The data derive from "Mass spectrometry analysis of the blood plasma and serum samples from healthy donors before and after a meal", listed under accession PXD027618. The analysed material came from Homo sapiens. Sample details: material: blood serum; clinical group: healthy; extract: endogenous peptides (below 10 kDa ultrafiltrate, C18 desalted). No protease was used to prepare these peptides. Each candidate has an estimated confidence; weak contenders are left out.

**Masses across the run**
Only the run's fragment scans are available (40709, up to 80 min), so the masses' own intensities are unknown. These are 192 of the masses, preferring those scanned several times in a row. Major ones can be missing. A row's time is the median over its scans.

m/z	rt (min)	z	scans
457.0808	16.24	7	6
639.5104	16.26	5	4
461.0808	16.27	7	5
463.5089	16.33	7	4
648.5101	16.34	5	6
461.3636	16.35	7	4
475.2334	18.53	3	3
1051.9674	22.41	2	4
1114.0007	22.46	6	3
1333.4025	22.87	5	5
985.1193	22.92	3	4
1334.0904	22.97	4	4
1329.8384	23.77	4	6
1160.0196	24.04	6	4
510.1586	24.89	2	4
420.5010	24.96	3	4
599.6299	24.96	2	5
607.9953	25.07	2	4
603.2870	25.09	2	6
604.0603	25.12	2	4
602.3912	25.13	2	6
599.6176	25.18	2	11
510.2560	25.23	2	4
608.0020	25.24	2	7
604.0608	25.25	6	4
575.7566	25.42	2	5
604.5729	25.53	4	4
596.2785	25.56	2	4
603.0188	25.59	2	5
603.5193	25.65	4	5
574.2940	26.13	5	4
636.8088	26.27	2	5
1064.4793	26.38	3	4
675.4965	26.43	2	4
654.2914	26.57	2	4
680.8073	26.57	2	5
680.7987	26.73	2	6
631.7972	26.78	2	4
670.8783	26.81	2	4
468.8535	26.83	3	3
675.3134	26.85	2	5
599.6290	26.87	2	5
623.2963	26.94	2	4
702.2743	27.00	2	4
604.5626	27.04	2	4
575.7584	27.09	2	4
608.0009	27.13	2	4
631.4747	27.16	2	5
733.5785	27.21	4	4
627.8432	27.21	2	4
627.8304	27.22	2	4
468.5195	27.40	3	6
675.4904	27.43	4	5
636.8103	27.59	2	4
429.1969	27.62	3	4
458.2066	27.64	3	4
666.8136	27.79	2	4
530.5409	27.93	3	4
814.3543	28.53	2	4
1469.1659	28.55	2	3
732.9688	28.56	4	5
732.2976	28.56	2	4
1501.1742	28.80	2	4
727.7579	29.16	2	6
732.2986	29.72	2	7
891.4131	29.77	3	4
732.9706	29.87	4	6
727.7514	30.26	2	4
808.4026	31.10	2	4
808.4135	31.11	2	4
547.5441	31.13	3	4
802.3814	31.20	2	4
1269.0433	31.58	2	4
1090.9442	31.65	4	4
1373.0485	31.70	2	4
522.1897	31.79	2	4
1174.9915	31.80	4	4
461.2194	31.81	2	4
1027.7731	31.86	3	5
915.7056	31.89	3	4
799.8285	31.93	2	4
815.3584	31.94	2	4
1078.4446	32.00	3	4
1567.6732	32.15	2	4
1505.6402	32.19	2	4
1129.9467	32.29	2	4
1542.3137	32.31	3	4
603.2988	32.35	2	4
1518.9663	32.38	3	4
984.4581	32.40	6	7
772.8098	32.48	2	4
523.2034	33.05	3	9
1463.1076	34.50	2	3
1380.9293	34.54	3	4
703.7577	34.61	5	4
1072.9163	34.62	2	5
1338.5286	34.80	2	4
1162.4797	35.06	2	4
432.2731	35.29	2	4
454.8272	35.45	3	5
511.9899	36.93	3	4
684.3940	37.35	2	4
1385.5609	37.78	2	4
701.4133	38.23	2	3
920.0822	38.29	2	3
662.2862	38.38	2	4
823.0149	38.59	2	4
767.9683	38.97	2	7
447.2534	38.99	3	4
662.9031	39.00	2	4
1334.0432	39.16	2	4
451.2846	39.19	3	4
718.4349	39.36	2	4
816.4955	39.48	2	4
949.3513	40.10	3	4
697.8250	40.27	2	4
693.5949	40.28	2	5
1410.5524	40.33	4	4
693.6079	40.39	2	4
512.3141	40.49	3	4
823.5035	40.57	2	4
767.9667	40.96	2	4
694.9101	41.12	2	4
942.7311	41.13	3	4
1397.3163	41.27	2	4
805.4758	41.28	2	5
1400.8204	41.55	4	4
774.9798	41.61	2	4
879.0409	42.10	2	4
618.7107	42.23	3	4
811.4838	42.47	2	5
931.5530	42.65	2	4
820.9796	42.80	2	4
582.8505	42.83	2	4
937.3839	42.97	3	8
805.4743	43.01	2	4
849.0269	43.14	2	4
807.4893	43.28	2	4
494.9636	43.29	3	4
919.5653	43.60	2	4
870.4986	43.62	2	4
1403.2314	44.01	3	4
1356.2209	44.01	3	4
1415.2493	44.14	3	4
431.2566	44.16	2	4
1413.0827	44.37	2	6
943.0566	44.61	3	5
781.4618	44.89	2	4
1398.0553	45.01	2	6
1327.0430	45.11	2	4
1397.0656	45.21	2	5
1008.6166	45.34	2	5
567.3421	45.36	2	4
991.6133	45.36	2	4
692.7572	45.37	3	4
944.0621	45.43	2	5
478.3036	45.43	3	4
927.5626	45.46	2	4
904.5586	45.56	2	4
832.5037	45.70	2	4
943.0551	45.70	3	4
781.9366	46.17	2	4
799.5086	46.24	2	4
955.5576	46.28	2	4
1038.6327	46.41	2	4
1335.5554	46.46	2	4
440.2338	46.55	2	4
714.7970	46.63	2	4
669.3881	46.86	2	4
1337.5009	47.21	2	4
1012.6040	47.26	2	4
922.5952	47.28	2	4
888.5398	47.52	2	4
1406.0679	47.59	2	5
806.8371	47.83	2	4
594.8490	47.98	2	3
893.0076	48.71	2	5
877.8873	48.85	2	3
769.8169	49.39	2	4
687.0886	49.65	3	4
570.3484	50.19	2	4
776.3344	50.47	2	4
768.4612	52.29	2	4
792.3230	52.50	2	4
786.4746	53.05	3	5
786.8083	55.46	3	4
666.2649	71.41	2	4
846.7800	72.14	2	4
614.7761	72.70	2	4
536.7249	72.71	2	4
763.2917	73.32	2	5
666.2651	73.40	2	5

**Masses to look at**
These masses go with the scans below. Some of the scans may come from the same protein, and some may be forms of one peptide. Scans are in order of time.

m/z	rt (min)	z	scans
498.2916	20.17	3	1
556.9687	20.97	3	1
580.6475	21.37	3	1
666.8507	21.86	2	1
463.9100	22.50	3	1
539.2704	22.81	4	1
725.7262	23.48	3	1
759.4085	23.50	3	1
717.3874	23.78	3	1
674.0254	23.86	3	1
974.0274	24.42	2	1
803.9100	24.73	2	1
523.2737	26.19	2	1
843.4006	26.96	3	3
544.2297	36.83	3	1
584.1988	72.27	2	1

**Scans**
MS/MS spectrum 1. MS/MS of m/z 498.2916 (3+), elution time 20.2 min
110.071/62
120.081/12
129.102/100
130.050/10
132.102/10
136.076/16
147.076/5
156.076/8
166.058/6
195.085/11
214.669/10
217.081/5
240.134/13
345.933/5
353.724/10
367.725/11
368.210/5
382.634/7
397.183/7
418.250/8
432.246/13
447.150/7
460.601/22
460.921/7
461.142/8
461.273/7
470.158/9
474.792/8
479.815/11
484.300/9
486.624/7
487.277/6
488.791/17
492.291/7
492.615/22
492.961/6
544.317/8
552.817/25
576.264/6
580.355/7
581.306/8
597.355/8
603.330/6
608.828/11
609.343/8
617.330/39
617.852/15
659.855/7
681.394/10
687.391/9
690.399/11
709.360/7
Assigned peaks: 132.102 y1+ +L, 484.300 b4+, 367.725 b6++ +LH, 432.246 b7++ +E, 488.791 b8++ +L, 552.817 b9++ +Q, 617.330 b10++ +E, 681.394 b11++ +K, 580.355 b5-NH3+, 608.828 b10-NH3++, 492.291 precursor-H2O+++, 492.615 precursor-NH3+++, 110.071 imm. H
Top candidate: ARQKLHELQEKL (prob. 99%)
From: Apolipoprotein A-I (APOA1, P02647)

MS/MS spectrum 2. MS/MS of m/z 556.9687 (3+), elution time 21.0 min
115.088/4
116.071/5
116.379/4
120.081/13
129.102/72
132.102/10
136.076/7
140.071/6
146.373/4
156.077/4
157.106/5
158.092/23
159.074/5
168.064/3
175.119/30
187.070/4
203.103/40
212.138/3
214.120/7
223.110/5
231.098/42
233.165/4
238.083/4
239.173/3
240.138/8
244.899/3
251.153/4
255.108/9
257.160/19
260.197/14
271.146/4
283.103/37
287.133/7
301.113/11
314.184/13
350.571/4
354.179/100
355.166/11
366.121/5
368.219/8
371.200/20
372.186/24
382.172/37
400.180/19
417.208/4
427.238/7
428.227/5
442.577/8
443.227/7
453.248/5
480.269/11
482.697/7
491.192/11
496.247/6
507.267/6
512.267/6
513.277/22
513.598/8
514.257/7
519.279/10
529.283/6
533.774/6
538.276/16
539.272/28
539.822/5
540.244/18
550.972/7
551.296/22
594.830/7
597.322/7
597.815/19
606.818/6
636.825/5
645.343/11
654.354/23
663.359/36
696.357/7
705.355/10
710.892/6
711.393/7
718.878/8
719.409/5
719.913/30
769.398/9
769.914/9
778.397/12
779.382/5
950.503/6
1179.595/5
Assigned peaks: 132.102 y1+ +L, 260.197 y2+ +K, 594.830 y10++, 663.359 y11++ +H, 442.577 y11+++, 719.913 y12++ +L, 480.269 y12+++, 231.098 b2+ +TE, 950.503 b8+, 597.322 b10++ +KD, 705.355 b12++ +SE, 769.398 b13++ +K, 654.354 y11-H2O++, 710.892 y12-H2O++, 711.393 y12-NH3++, 696.357 b12-H2O++, 203.103 a2+, 550.972 precursor-H2O+++, 551.296 precursor-NH3+++
Top candidate: TELHERLAKDSEKL (prob. 99%)
From: Apolipoprotein A-IV (APOA4, P06727)

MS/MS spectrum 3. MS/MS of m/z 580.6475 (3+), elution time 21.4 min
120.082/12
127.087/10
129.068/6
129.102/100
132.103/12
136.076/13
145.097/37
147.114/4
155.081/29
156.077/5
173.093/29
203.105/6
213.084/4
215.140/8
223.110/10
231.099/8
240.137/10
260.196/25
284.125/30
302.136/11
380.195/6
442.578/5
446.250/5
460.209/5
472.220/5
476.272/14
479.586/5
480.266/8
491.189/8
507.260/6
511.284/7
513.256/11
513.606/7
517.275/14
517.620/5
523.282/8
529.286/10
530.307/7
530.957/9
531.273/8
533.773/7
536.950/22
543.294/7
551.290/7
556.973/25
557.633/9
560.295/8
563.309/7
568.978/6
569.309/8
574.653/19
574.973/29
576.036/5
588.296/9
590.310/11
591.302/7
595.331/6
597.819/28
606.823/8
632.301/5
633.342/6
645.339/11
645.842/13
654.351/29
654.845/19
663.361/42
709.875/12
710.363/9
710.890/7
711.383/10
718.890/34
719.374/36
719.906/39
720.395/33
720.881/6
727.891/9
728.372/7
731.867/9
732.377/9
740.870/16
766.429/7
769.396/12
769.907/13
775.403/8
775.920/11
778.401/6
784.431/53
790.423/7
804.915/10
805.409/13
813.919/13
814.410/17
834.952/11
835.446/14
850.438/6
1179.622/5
Compared with scan 2, this peptide measures about 71.04 Da heavier. Recurring here: scan 2's y1+, y2+, y11++ and y12++. Shifted by that mass, divided by the ion's charge: scan 2's b2+ to 302.136 (b3+ here), b12++ to 740.870 (b13++ here), b13++ to 804.915 (b14++ here).
Assigned peaks: 132.103 y1+ +L, 260.196 y2+ +K, 476.272 y4+ +SE, 591.302 y5+ +D, 790.423 y7+ +AK, 530.307 y9++ +RL, 663.361 y11++ +HE, 719.906 y12++ +L, 784.431 y13++ +E, 834.952 y14++ +T, 556.973 y14+++, 173.093 b2+ +AT, 302.136 b3+ +E, 511.284 b9++, 740.870 b13++, 804.915 b14++ +K, 654.351 y11-H2O++, 654.845 y11-NH3++, 710.890 y12-H2O++, 711.383 y12-NH3++, 775.920 y13-NH3++, 155.081 b2-H2O+, 284.125 b3-H2O+, 731.867 b13-H2O++, 145.097 a2+, 574.653 precursor-H2O+++, 574.973 precursor-NH3+++, 380.195 ELH internal, 835.446 y14++ isotope
Top candidate: ATELHERLAKDSEKL (prob. 99%)
From: Apolipoprotein A-IV (APOA4, P06727)

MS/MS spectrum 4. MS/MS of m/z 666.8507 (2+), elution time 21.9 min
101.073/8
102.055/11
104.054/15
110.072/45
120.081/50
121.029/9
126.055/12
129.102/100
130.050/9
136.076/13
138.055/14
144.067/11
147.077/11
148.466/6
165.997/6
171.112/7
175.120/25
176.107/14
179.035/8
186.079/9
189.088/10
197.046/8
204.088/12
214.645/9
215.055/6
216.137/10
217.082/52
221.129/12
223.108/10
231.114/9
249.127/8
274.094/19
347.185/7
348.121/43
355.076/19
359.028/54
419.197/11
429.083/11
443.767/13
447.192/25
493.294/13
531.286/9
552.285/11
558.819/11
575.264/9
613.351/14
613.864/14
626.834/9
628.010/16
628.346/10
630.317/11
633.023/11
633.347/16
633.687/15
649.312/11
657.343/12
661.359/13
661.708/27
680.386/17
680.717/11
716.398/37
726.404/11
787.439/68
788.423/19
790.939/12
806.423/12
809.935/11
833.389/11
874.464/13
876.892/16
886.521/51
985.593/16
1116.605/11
Assigned peaks: 175.120 y1+ +R, 531.286 y4+ +LQD, 716.398 y6+ +GK, 787.439 y7+ +A, 886.521 y8+ +V, 443.767 y8++, 985.593 y9+ +V, 493.294 y9++, 1116.605 y10+ +M, 558.819 y10++, 217.082 b2+ +SE, 348.121 b3+ +M, 447.192 b4+ +V, 189.088 a2+, 419.197 a4+, 102.055 imm. E, 104.054 imm. M
Top candidate: SEMVVAGKLQDR (prob. 99%)
From: Inter-alpha-trypsin inhibitor heavy chain H4 (ITIH4, Q14624)

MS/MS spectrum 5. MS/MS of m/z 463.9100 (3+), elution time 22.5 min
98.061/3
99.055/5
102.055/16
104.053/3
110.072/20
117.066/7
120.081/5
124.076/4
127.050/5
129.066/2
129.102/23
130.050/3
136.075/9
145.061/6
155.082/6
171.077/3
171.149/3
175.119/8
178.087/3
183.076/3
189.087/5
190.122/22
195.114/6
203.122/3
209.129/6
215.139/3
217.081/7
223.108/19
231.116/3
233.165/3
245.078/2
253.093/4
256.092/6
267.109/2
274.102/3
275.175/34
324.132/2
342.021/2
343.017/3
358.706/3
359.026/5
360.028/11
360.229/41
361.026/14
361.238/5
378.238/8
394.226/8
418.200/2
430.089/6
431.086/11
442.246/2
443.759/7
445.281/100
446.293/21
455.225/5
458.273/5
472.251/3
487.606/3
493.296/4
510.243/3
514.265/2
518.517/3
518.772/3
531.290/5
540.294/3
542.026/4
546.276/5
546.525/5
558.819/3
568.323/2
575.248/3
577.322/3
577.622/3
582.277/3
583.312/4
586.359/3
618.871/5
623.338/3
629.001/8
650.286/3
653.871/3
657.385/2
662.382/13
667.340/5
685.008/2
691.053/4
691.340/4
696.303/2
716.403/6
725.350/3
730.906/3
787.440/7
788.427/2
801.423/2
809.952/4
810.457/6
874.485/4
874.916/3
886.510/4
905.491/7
Compared with scan 4, this peptide measures about 57.02 Da heavier. Recurring here: scan 4's y1+, y4+, y6+, y7+, y8+, y8++, y9++ and y10++. Shifted by that mass: scan 4's b2+ to 274.102 (b3+ here).
Assigned peaks: 175.119 y1+ +R, 418.200 y3+ +QD, 531.290 y4+ +L, 716.403 y6+ +GK, 358.706 y6++, 787.440 y7+ +A, 394.226 y7++, 886.510 y8+ +V, 443.759 y8++, 493.296 y9++ +V, 558.819 y10++ +M, 623.338 y11++ +E, 145.061 b2+ +GS, 274.102 b3+ +E, 514.265 y4-NH3+, 127.050 b2-H2O+, 256.092 b3-H2O+, 117.066 a2+, 102.055 imm. E, 104.053 imm. M
Top candidate: GSEMVVAGKLQDR (prob. 90%)
From: Inter-alpha-trypsin inhibitor heavy chain H4 (ITIH4, Q14624)

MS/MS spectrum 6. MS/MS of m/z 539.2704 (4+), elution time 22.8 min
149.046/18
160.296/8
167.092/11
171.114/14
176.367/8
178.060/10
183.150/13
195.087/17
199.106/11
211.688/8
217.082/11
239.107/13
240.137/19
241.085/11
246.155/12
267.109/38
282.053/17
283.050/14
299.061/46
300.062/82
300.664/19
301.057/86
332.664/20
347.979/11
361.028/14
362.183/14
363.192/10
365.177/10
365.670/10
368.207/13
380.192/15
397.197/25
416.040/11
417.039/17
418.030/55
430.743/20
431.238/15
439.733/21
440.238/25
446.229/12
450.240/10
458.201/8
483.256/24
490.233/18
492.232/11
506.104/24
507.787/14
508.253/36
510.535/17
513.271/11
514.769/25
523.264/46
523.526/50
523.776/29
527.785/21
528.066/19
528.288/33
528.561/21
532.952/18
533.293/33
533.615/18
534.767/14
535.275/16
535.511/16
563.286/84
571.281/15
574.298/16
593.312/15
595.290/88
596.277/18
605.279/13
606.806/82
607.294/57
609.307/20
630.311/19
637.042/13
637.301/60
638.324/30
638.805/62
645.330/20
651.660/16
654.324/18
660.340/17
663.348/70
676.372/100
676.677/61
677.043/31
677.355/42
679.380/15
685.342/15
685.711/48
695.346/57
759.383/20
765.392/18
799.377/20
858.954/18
Assigned peaks: 246.155 y2+ +RA, 332.664 y5++ +M(ox)RD, 595.290 y10++, 397.197 y10+++, 638.805 y11++ +S, 695.346 y12++ +L, 759.383 y13++ +K, 267.109 b2+ +HE, 380.192 b3+ +L, 508.253 b4+ +Q, 637.301 b5+ +E, 765.392 b6+ +K, 439.733 b7++ +L, 483.256 b8++ +S, 300.664 y5-CH4SO++, 563.286 y10-CH4SO++, 606.806 y11-CH4SO++, 663.348 y12-CH4SO++, 362.183 b3-H2O+, 490.233 b4-H2O+, 430.743 b7-H2O++, 523.264 b9-NH3++, 534.767 precursor-H2O++++
Top candidate: HELQEKLSPLGEEM(ox)RDRA (prob. 99%)
From: Apolipoprotein A-I (APOA1, P02647)

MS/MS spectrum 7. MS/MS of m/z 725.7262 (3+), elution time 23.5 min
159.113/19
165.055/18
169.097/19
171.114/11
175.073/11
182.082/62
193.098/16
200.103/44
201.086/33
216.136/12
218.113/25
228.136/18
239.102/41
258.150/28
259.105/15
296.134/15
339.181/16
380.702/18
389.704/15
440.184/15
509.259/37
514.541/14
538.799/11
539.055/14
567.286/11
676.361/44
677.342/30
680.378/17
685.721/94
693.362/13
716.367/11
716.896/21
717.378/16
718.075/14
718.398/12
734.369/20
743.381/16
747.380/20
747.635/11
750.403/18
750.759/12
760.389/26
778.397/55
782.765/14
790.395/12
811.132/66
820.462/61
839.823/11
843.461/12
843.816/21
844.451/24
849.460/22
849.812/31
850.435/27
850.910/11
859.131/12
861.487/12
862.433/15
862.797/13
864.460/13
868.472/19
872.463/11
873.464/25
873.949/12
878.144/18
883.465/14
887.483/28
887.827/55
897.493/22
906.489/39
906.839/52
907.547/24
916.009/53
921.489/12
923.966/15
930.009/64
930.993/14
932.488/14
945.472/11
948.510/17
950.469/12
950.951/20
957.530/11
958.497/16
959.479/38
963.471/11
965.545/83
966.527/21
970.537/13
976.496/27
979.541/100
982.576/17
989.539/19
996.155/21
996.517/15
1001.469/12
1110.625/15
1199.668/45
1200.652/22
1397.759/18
Assigned peaks: 218.113 y2+ +QA, 861.487 y8+, 989.539 y9+ +Q, 1199.668 y11+ +PL, 1397.759 y13+ +PT, 509.259 b4+, 677.342 b6+ +PA, 339.181 b6++, 778.397 b7+ +T, 389.704 b7++, 976.496 b9+ +PT, 873.464 b16++, 930.009 b17++ +I, 979.541 b18++ +V, 200.103 y2-H2O+, 201.086 y2-NH3+, 843.461 y8-H2O+, 844.451 y8-NH3+, 932.488 y18-H2O++, 760.389 b7-H2O+, 380.702 b7-H2O++, 958.497 b9-H2O+, 959.479 b9-NH3+, 864.460 b16-H2O++, 921.489 b17-NH3++, 970.537 b18-H2O++, 750.403 a7+
Top candidate: RHSQPATPTPLQSRTSIVQA (prob. 90%)
From: PDZ and LIM domain protein 7 (PDLIM7, Q9NR12)

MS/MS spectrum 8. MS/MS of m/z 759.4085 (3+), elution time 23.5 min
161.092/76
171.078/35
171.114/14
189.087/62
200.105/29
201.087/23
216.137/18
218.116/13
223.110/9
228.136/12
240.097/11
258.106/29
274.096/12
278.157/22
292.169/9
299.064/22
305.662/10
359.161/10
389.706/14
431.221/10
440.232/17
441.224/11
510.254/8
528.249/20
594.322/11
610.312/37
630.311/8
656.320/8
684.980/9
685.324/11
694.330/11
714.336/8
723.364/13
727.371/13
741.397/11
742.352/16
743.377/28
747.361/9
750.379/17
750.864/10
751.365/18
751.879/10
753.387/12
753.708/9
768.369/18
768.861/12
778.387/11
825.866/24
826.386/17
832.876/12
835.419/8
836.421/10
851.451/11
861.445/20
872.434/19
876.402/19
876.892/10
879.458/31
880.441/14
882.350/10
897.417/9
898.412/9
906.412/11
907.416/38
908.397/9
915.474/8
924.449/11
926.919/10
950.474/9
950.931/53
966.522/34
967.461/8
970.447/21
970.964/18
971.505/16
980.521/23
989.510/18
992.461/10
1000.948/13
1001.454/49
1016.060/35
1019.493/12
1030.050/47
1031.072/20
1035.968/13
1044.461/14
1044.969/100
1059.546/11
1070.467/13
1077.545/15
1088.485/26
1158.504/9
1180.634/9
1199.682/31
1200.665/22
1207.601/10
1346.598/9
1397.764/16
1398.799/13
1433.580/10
Relative to scan 7, the neutral mass is about 101.05 Da heavier. The peaks in common include scan 7's y2+, y11+ and y13+. Moved by the same mass, divided by the ion's charge: that scan's b4+ to 610.312 (b5+ here), b6+ to 778.387 (b7+ here), b6++ to 389.706 (b7++ here), b7+ to 879.458 (b8+ here), b7++ to 440.232 (b8++ here).
Assigned peaks: 218.116 y2+ +QA, 1199.682 y11+, 1397.764 y13+ +PT, 610.312 b5+, 305.662 b5++, 778.387 b7+ +PA, 389.706 b7++, 879.458 b8+ +T, 440.232 b8++, 1077.545 b10+ +PT, 751.879 b14++, 980.521 b18++, 1030.050 b19++ +V, 200.105 y2-H2O+, 201.087 y2-NH3+, 741.397 y14-NH3++, 861.445 b8-H2O+, 431.221 b8-H2O++, 1059.546 b10-H2O+, 743.377 b14-NH3++, 915.474 b17-NH3++, 971.505 b18-H2O++, 851.451 a8+
Top candidate: TRHSQPATPTPLQSRTSIVQA (prob. 90%)
From: PDZ and LIM domain protein 7 (PDLIM7, Q9NR12)

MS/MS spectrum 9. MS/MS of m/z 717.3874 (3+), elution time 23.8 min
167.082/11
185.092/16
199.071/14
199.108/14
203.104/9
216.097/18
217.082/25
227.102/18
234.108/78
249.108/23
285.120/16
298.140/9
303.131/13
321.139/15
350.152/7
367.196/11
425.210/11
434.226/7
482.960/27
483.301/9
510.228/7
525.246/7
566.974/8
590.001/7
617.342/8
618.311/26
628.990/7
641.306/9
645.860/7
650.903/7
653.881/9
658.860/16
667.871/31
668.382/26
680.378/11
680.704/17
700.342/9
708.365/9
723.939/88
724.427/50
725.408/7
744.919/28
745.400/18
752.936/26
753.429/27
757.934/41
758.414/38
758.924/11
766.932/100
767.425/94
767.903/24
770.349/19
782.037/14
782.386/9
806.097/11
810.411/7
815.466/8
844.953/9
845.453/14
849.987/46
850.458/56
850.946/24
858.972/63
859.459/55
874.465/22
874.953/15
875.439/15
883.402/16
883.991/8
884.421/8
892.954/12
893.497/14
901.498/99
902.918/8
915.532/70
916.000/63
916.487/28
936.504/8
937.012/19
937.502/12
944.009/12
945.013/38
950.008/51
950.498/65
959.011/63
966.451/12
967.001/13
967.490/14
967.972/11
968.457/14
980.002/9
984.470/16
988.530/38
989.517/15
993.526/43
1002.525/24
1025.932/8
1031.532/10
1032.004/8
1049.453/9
Assigned peaks: 234.108 y2+ +SQ, 321.139 y3+ +S, 434.226 y4+ +L, 618.311 y6+ +PS, 617.342 b12++, 667.871 b13++ +T, 766.932 b15++ +PT, 815.466 b16++ +P, 858.972 b17++ +S, 959.011 b19++ +LS, 1002.525 b20++ +S, 216.097 y2-H2O+, 217.082 y2-NH3+, 303.131 y3-H2O+, 988.530 y20-H2O++, 658.860 b13-H2O++, 757.934 b15-H2O++, 758.414 b15-NH3++, 850.458 b17-NH3++, 950.008 b19-H2O++, 950.498 b19-NH3++, 993.526 b20-H2O++
Top candidate: RPPHGPPRPGALTPTPSLSSQ (prob. 90%)
From: Endothelial cell-selective adhesion molecule (ESAM, Q96AP7)

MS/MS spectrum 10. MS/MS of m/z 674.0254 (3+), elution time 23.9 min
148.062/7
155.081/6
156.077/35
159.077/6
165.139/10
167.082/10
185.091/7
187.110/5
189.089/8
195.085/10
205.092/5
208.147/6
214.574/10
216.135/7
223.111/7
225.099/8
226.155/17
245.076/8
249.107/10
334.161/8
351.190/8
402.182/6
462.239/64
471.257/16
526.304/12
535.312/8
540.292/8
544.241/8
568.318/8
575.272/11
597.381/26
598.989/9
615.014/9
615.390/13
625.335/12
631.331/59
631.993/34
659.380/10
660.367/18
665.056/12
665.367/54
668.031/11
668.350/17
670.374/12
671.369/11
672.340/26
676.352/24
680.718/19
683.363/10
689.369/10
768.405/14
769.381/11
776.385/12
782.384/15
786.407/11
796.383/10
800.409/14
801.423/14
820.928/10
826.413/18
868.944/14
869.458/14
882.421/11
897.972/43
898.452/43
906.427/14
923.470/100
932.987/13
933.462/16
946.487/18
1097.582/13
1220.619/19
Assigned peaks: 156.077 y1+ +H, 826.413 y8+, 923.470 y9+ +P, 462.239 y9++, 1220.619 y12+ +PSI, 897.972 y17++, 946.487 y18++ +P, 226.155 b2+ +KP, 672.340 b6+, 1097.582 b10+, 932.987 b18++, 906.427 y9-NH3+, 208.147 b2-H2O+, 540.292 b5-NH3+, 668.031 precursor-H2O+++, 668.350 precursor-NH3+++, 544.241 PPFSD internal
Top candidate: KPPFSDKPSIPAGRSLGEH (prob. 90%)
From: Lymphocyte cytosolic protein 2 (LCP2, Q13094)

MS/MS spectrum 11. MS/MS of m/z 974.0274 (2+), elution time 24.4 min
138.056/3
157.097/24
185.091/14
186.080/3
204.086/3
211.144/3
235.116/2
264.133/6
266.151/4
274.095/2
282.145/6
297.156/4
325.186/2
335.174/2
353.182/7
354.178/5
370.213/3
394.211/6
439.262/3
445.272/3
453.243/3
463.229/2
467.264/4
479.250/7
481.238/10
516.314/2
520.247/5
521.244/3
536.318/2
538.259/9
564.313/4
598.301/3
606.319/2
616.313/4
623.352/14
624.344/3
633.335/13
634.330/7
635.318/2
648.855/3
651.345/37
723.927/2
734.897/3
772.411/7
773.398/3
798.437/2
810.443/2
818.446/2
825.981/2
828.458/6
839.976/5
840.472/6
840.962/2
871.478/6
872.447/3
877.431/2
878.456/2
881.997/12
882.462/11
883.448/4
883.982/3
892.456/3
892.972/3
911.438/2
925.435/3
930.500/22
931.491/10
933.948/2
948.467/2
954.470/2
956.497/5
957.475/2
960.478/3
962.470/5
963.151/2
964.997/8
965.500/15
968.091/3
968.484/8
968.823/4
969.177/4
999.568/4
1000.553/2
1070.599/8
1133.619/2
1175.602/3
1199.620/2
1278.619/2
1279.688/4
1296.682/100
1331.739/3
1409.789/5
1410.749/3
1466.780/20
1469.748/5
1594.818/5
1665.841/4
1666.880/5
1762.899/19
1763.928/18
Assigned peaks: 479.250 y4+, 616.313 y5+ +H, 772.411 y6+ +R, 871.478 y7+ +V, 999.568 y8+ +K, 1070.599 y9+ +A, 1296.682 y11+ +PE, 648.855 y11++, 1409.789 y12+ +I, 881.997 y16++, 930.500 y17++ +P, 185.091 b2+ +SP, 282.145 b3+ +P, 353.182 b4+ +A, 481.238 b5+ +Q, 538.259 b6+ +G, 651.345 b7+ +I, 877.431 b9+ +PE, 948.467 b10+ +A, 1331.739 b13+ +KVR, 734.897 b14++ +H, 839.976 b16++ +PL, 598.301 y5-H2O+, 1279.688 y11-NH3+, 264.133 b3-H2O+, 335.174 b4-H2O+, 463.229 b5-H2O+, 520.247 b6-H2O+, 521.244 b6-NH3+, 633.335 b7-H2O+, 634.330 b7-NH3+, 157.097 a2+, 325.186 a4+, 453.243 a5+, 623.352 a7+, 965.500 precursor-NH3++, 211.144 IP internal, 235.116 HP internal, 266.151 PPA internal, 297.156 PAQ internal, 354.178 PAQG internal, 564.313 PPAQGI internal, 840.472 b16++ isotope
Top candidate: SPPAQGIPEAKVRHPLSY (prob. 99%)
From: V-type immunoglobulin domain-containing suppressor of T-cell activation (VSIR, Q9H7M9)

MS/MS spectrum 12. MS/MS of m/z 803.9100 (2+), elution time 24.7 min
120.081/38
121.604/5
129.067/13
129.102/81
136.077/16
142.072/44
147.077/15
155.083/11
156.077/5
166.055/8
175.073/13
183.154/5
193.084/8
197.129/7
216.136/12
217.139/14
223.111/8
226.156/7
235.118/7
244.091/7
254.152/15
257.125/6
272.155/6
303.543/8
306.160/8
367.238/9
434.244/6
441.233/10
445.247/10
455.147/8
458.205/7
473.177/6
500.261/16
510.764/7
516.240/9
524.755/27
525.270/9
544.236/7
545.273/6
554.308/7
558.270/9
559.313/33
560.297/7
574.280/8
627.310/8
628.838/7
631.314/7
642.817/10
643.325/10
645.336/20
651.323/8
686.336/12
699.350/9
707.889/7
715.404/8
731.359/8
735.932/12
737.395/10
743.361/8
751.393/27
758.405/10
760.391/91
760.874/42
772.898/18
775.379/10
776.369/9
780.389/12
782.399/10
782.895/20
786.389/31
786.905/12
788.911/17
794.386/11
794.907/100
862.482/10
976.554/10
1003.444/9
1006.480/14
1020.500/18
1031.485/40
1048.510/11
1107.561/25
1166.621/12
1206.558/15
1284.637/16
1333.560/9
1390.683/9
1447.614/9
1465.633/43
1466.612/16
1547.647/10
Assigned peaks: 193.084 y2+ +SS, 306.160 y3+ +L, 559.313 y6+ +PGV, 715.404 y7+ +R, 862.482 y8+ +F, 1107.561 y10+ +MN, 129.067 b2+ +GA, 257.125 b4+ +AG, 500.261 b6+ +SR, 1048.510 b10+, 524.755 b10++, 651.323 b13++ +PGV, 751.393 b15++ +LS, 175.073 y2-H2O+, 545.273 y10-H2O++, 1390.683 y13-NH3+, 731.359 y14-NH3++, 1031.485 b10-NH3+, 516.240 b10-NH3++, 1284.637 b13-NH3+, 642.817 b13-NH3++, 699.350 b14-NH3++, 794.907 precursor-H2O++, 254.152 PGV internal, 367.238 PGVL internal, 120.081 imm. F
Top candidate: GAAGSRMNFRPGVLSS (prob. 99%)
From: Inter-alpha-trypsin inhibitor heavy chain H4 (ITIH4, Q14624)

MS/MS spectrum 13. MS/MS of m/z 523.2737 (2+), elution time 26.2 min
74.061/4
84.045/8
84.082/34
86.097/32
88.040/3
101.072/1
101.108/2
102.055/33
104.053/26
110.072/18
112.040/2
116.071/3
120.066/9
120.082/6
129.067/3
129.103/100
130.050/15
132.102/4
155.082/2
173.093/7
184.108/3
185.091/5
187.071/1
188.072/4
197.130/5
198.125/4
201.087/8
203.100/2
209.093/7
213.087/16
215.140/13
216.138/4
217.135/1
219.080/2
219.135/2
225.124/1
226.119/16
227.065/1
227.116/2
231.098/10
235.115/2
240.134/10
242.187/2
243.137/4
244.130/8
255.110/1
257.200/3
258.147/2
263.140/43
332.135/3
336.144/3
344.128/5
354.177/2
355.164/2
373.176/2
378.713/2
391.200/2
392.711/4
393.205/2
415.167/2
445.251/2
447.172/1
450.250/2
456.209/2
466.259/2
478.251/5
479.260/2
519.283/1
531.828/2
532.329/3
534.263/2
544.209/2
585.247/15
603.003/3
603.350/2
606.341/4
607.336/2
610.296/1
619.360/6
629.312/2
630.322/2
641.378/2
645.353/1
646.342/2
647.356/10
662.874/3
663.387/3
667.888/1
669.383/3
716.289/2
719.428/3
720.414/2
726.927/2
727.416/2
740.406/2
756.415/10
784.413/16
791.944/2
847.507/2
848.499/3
Assigned peaks: none made
Top candidate: none found

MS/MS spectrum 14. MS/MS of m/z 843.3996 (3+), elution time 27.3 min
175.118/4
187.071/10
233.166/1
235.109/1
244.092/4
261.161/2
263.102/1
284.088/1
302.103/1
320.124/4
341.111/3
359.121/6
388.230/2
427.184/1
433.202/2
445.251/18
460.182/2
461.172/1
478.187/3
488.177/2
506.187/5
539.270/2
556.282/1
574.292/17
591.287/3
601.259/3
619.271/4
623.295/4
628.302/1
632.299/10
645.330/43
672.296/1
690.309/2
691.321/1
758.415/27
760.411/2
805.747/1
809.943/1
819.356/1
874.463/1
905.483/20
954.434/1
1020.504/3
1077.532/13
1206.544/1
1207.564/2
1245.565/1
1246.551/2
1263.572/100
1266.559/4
Assigned peaks: none made
Top candidate: unidentified

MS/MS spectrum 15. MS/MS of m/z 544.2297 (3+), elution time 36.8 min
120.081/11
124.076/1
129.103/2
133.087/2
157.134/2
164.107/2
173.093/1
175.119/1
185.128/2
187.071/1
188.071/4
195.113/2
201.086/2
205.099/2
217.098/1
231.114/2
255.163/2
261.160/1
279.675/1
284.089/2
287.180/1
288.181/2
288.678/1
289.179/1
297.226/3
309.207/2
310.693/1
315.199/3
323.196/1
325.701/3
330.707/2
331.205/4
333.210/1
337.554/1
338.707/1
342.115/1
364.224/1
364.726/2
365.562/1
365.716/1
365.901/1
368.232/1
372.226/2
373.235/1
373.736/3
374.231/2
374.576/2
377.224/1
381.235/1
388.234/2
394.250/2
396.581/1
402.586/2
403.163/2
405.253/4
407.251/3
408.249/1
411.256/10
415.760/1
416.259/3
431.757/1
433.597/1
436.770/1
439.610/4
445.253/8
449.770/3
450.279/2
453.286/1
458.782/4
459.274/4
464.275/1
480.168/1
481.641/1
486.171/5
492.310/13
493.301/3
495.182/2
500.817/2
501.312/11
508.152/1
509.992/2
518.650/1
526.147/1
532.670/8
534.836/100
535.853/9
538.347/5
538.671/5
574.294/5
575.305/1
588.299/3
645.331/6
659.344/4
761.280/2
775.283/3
Assigned peaks: 129.103 b2++ +KK, 388.234 b3+ +M, 459.274 b4+ +A, 574.294 b5+ +D
Top candidate: KKMADTSSTDEDSES (prob. 85%) / none of these (prob. 15%)
From: Ubiquitin carboxyl-terminal hydrolase 6 (USP6, P35125)

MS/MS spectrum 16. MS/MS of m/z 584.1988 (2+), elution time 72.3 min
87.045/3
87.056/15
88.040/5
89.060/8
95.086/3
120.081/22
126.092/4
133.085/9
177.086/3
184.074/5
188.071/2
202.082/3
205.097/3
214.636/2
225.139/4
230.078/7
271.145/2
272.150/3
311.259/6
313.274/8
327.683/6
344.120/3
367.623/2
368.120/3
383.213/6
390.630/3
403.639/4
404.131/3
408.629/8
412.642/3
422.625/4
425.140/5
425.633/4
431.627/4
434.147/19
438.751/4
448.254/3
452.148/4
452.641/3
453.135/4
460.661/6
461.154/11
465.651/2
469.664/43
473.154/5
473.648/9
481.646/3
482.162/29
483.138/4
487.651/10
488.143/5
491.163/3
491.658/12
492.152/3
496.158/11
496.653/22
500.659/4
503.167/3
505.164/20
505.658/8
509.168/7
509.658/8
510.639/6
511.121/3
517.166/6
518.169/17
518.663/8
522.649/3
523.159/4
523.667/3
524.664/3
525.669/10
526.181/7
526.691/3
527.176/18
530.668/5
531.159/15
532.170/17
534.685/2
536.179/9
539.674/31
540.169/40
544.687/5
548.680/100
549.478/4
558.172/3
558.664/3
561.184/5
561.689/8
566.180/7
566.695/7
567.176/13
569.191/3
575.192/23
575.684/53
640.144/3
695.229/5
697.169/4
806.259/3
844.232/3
Assigned peaks: none made
Top candidate: not identified

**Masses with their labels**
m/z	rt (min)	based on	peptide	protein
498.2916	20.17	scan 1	ARQKLHELQEKL	APOA1
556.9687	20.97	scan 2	TELHERLAKDSEKL	APOA4
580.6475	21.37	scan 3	ATELHERLAKDSEKL	APOA4
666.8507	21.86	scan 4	SEMVVAGKLQDR	ITIH4
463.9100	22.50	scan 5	GSEMVVAGKLQDR	ITIH4
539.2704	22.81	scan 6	HELQEKLSPLGEEM(ox)RDRA	APOA1
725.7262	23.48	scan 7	RHSQPATPTPLQSRTSIVQA	PDLIM7
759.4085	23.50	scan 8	TRHSQPATPTPLQSRTSIVQA	PDLIM7
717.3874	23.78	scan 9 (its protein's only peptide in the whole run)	RPPHGPPRPGALTPTPSLSSQ	ESAM (rests on one peptide)
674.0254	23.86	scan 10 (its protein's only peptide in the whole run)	KPPFSDKPSIPAGRSLGEH	LCP2 (rests on one peptide)
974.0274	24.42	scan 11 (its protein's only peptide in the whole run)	SPPAQGIPEAKVRHPLSY	VSIR (rests on one peptide)
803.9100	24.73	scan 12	GAAGSRMNFRPGVLSS	ITIH4
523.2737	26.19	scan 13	not assigned	-
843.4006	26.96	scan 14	not assigned	-
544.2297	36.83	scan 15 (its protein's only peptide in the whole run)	KKMADTSSTDEDSES	USP6 (rests on one peptide)
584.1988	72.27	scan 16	not assigned	-

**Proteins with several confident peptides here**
- Scans 1 and 6: 2 peptides of Apolipoprotein A-I (APOA1, P02647). These scans cover residues 154-176 of its 267 residues.
- Scans 2 and 3: 2 peptides of Apolipoprotein A-IV (APOA4, P06727). These scans cover residues 84-98 of its 396 residues.
- Scans 4, 5 and 12: 3 peptides of Inter-alpha-trypsin inhibitor heavy chain H4 (ITIH4, Q14624). These scans cover residues 488-500 and 652-667 of its 930 residues.
- Scans 7 and 8: 2 peptides of PDZ and LIM domain protein 7 (PDLIM7, Q9NR12). These scans cover residues 244-264 of its 457 residues.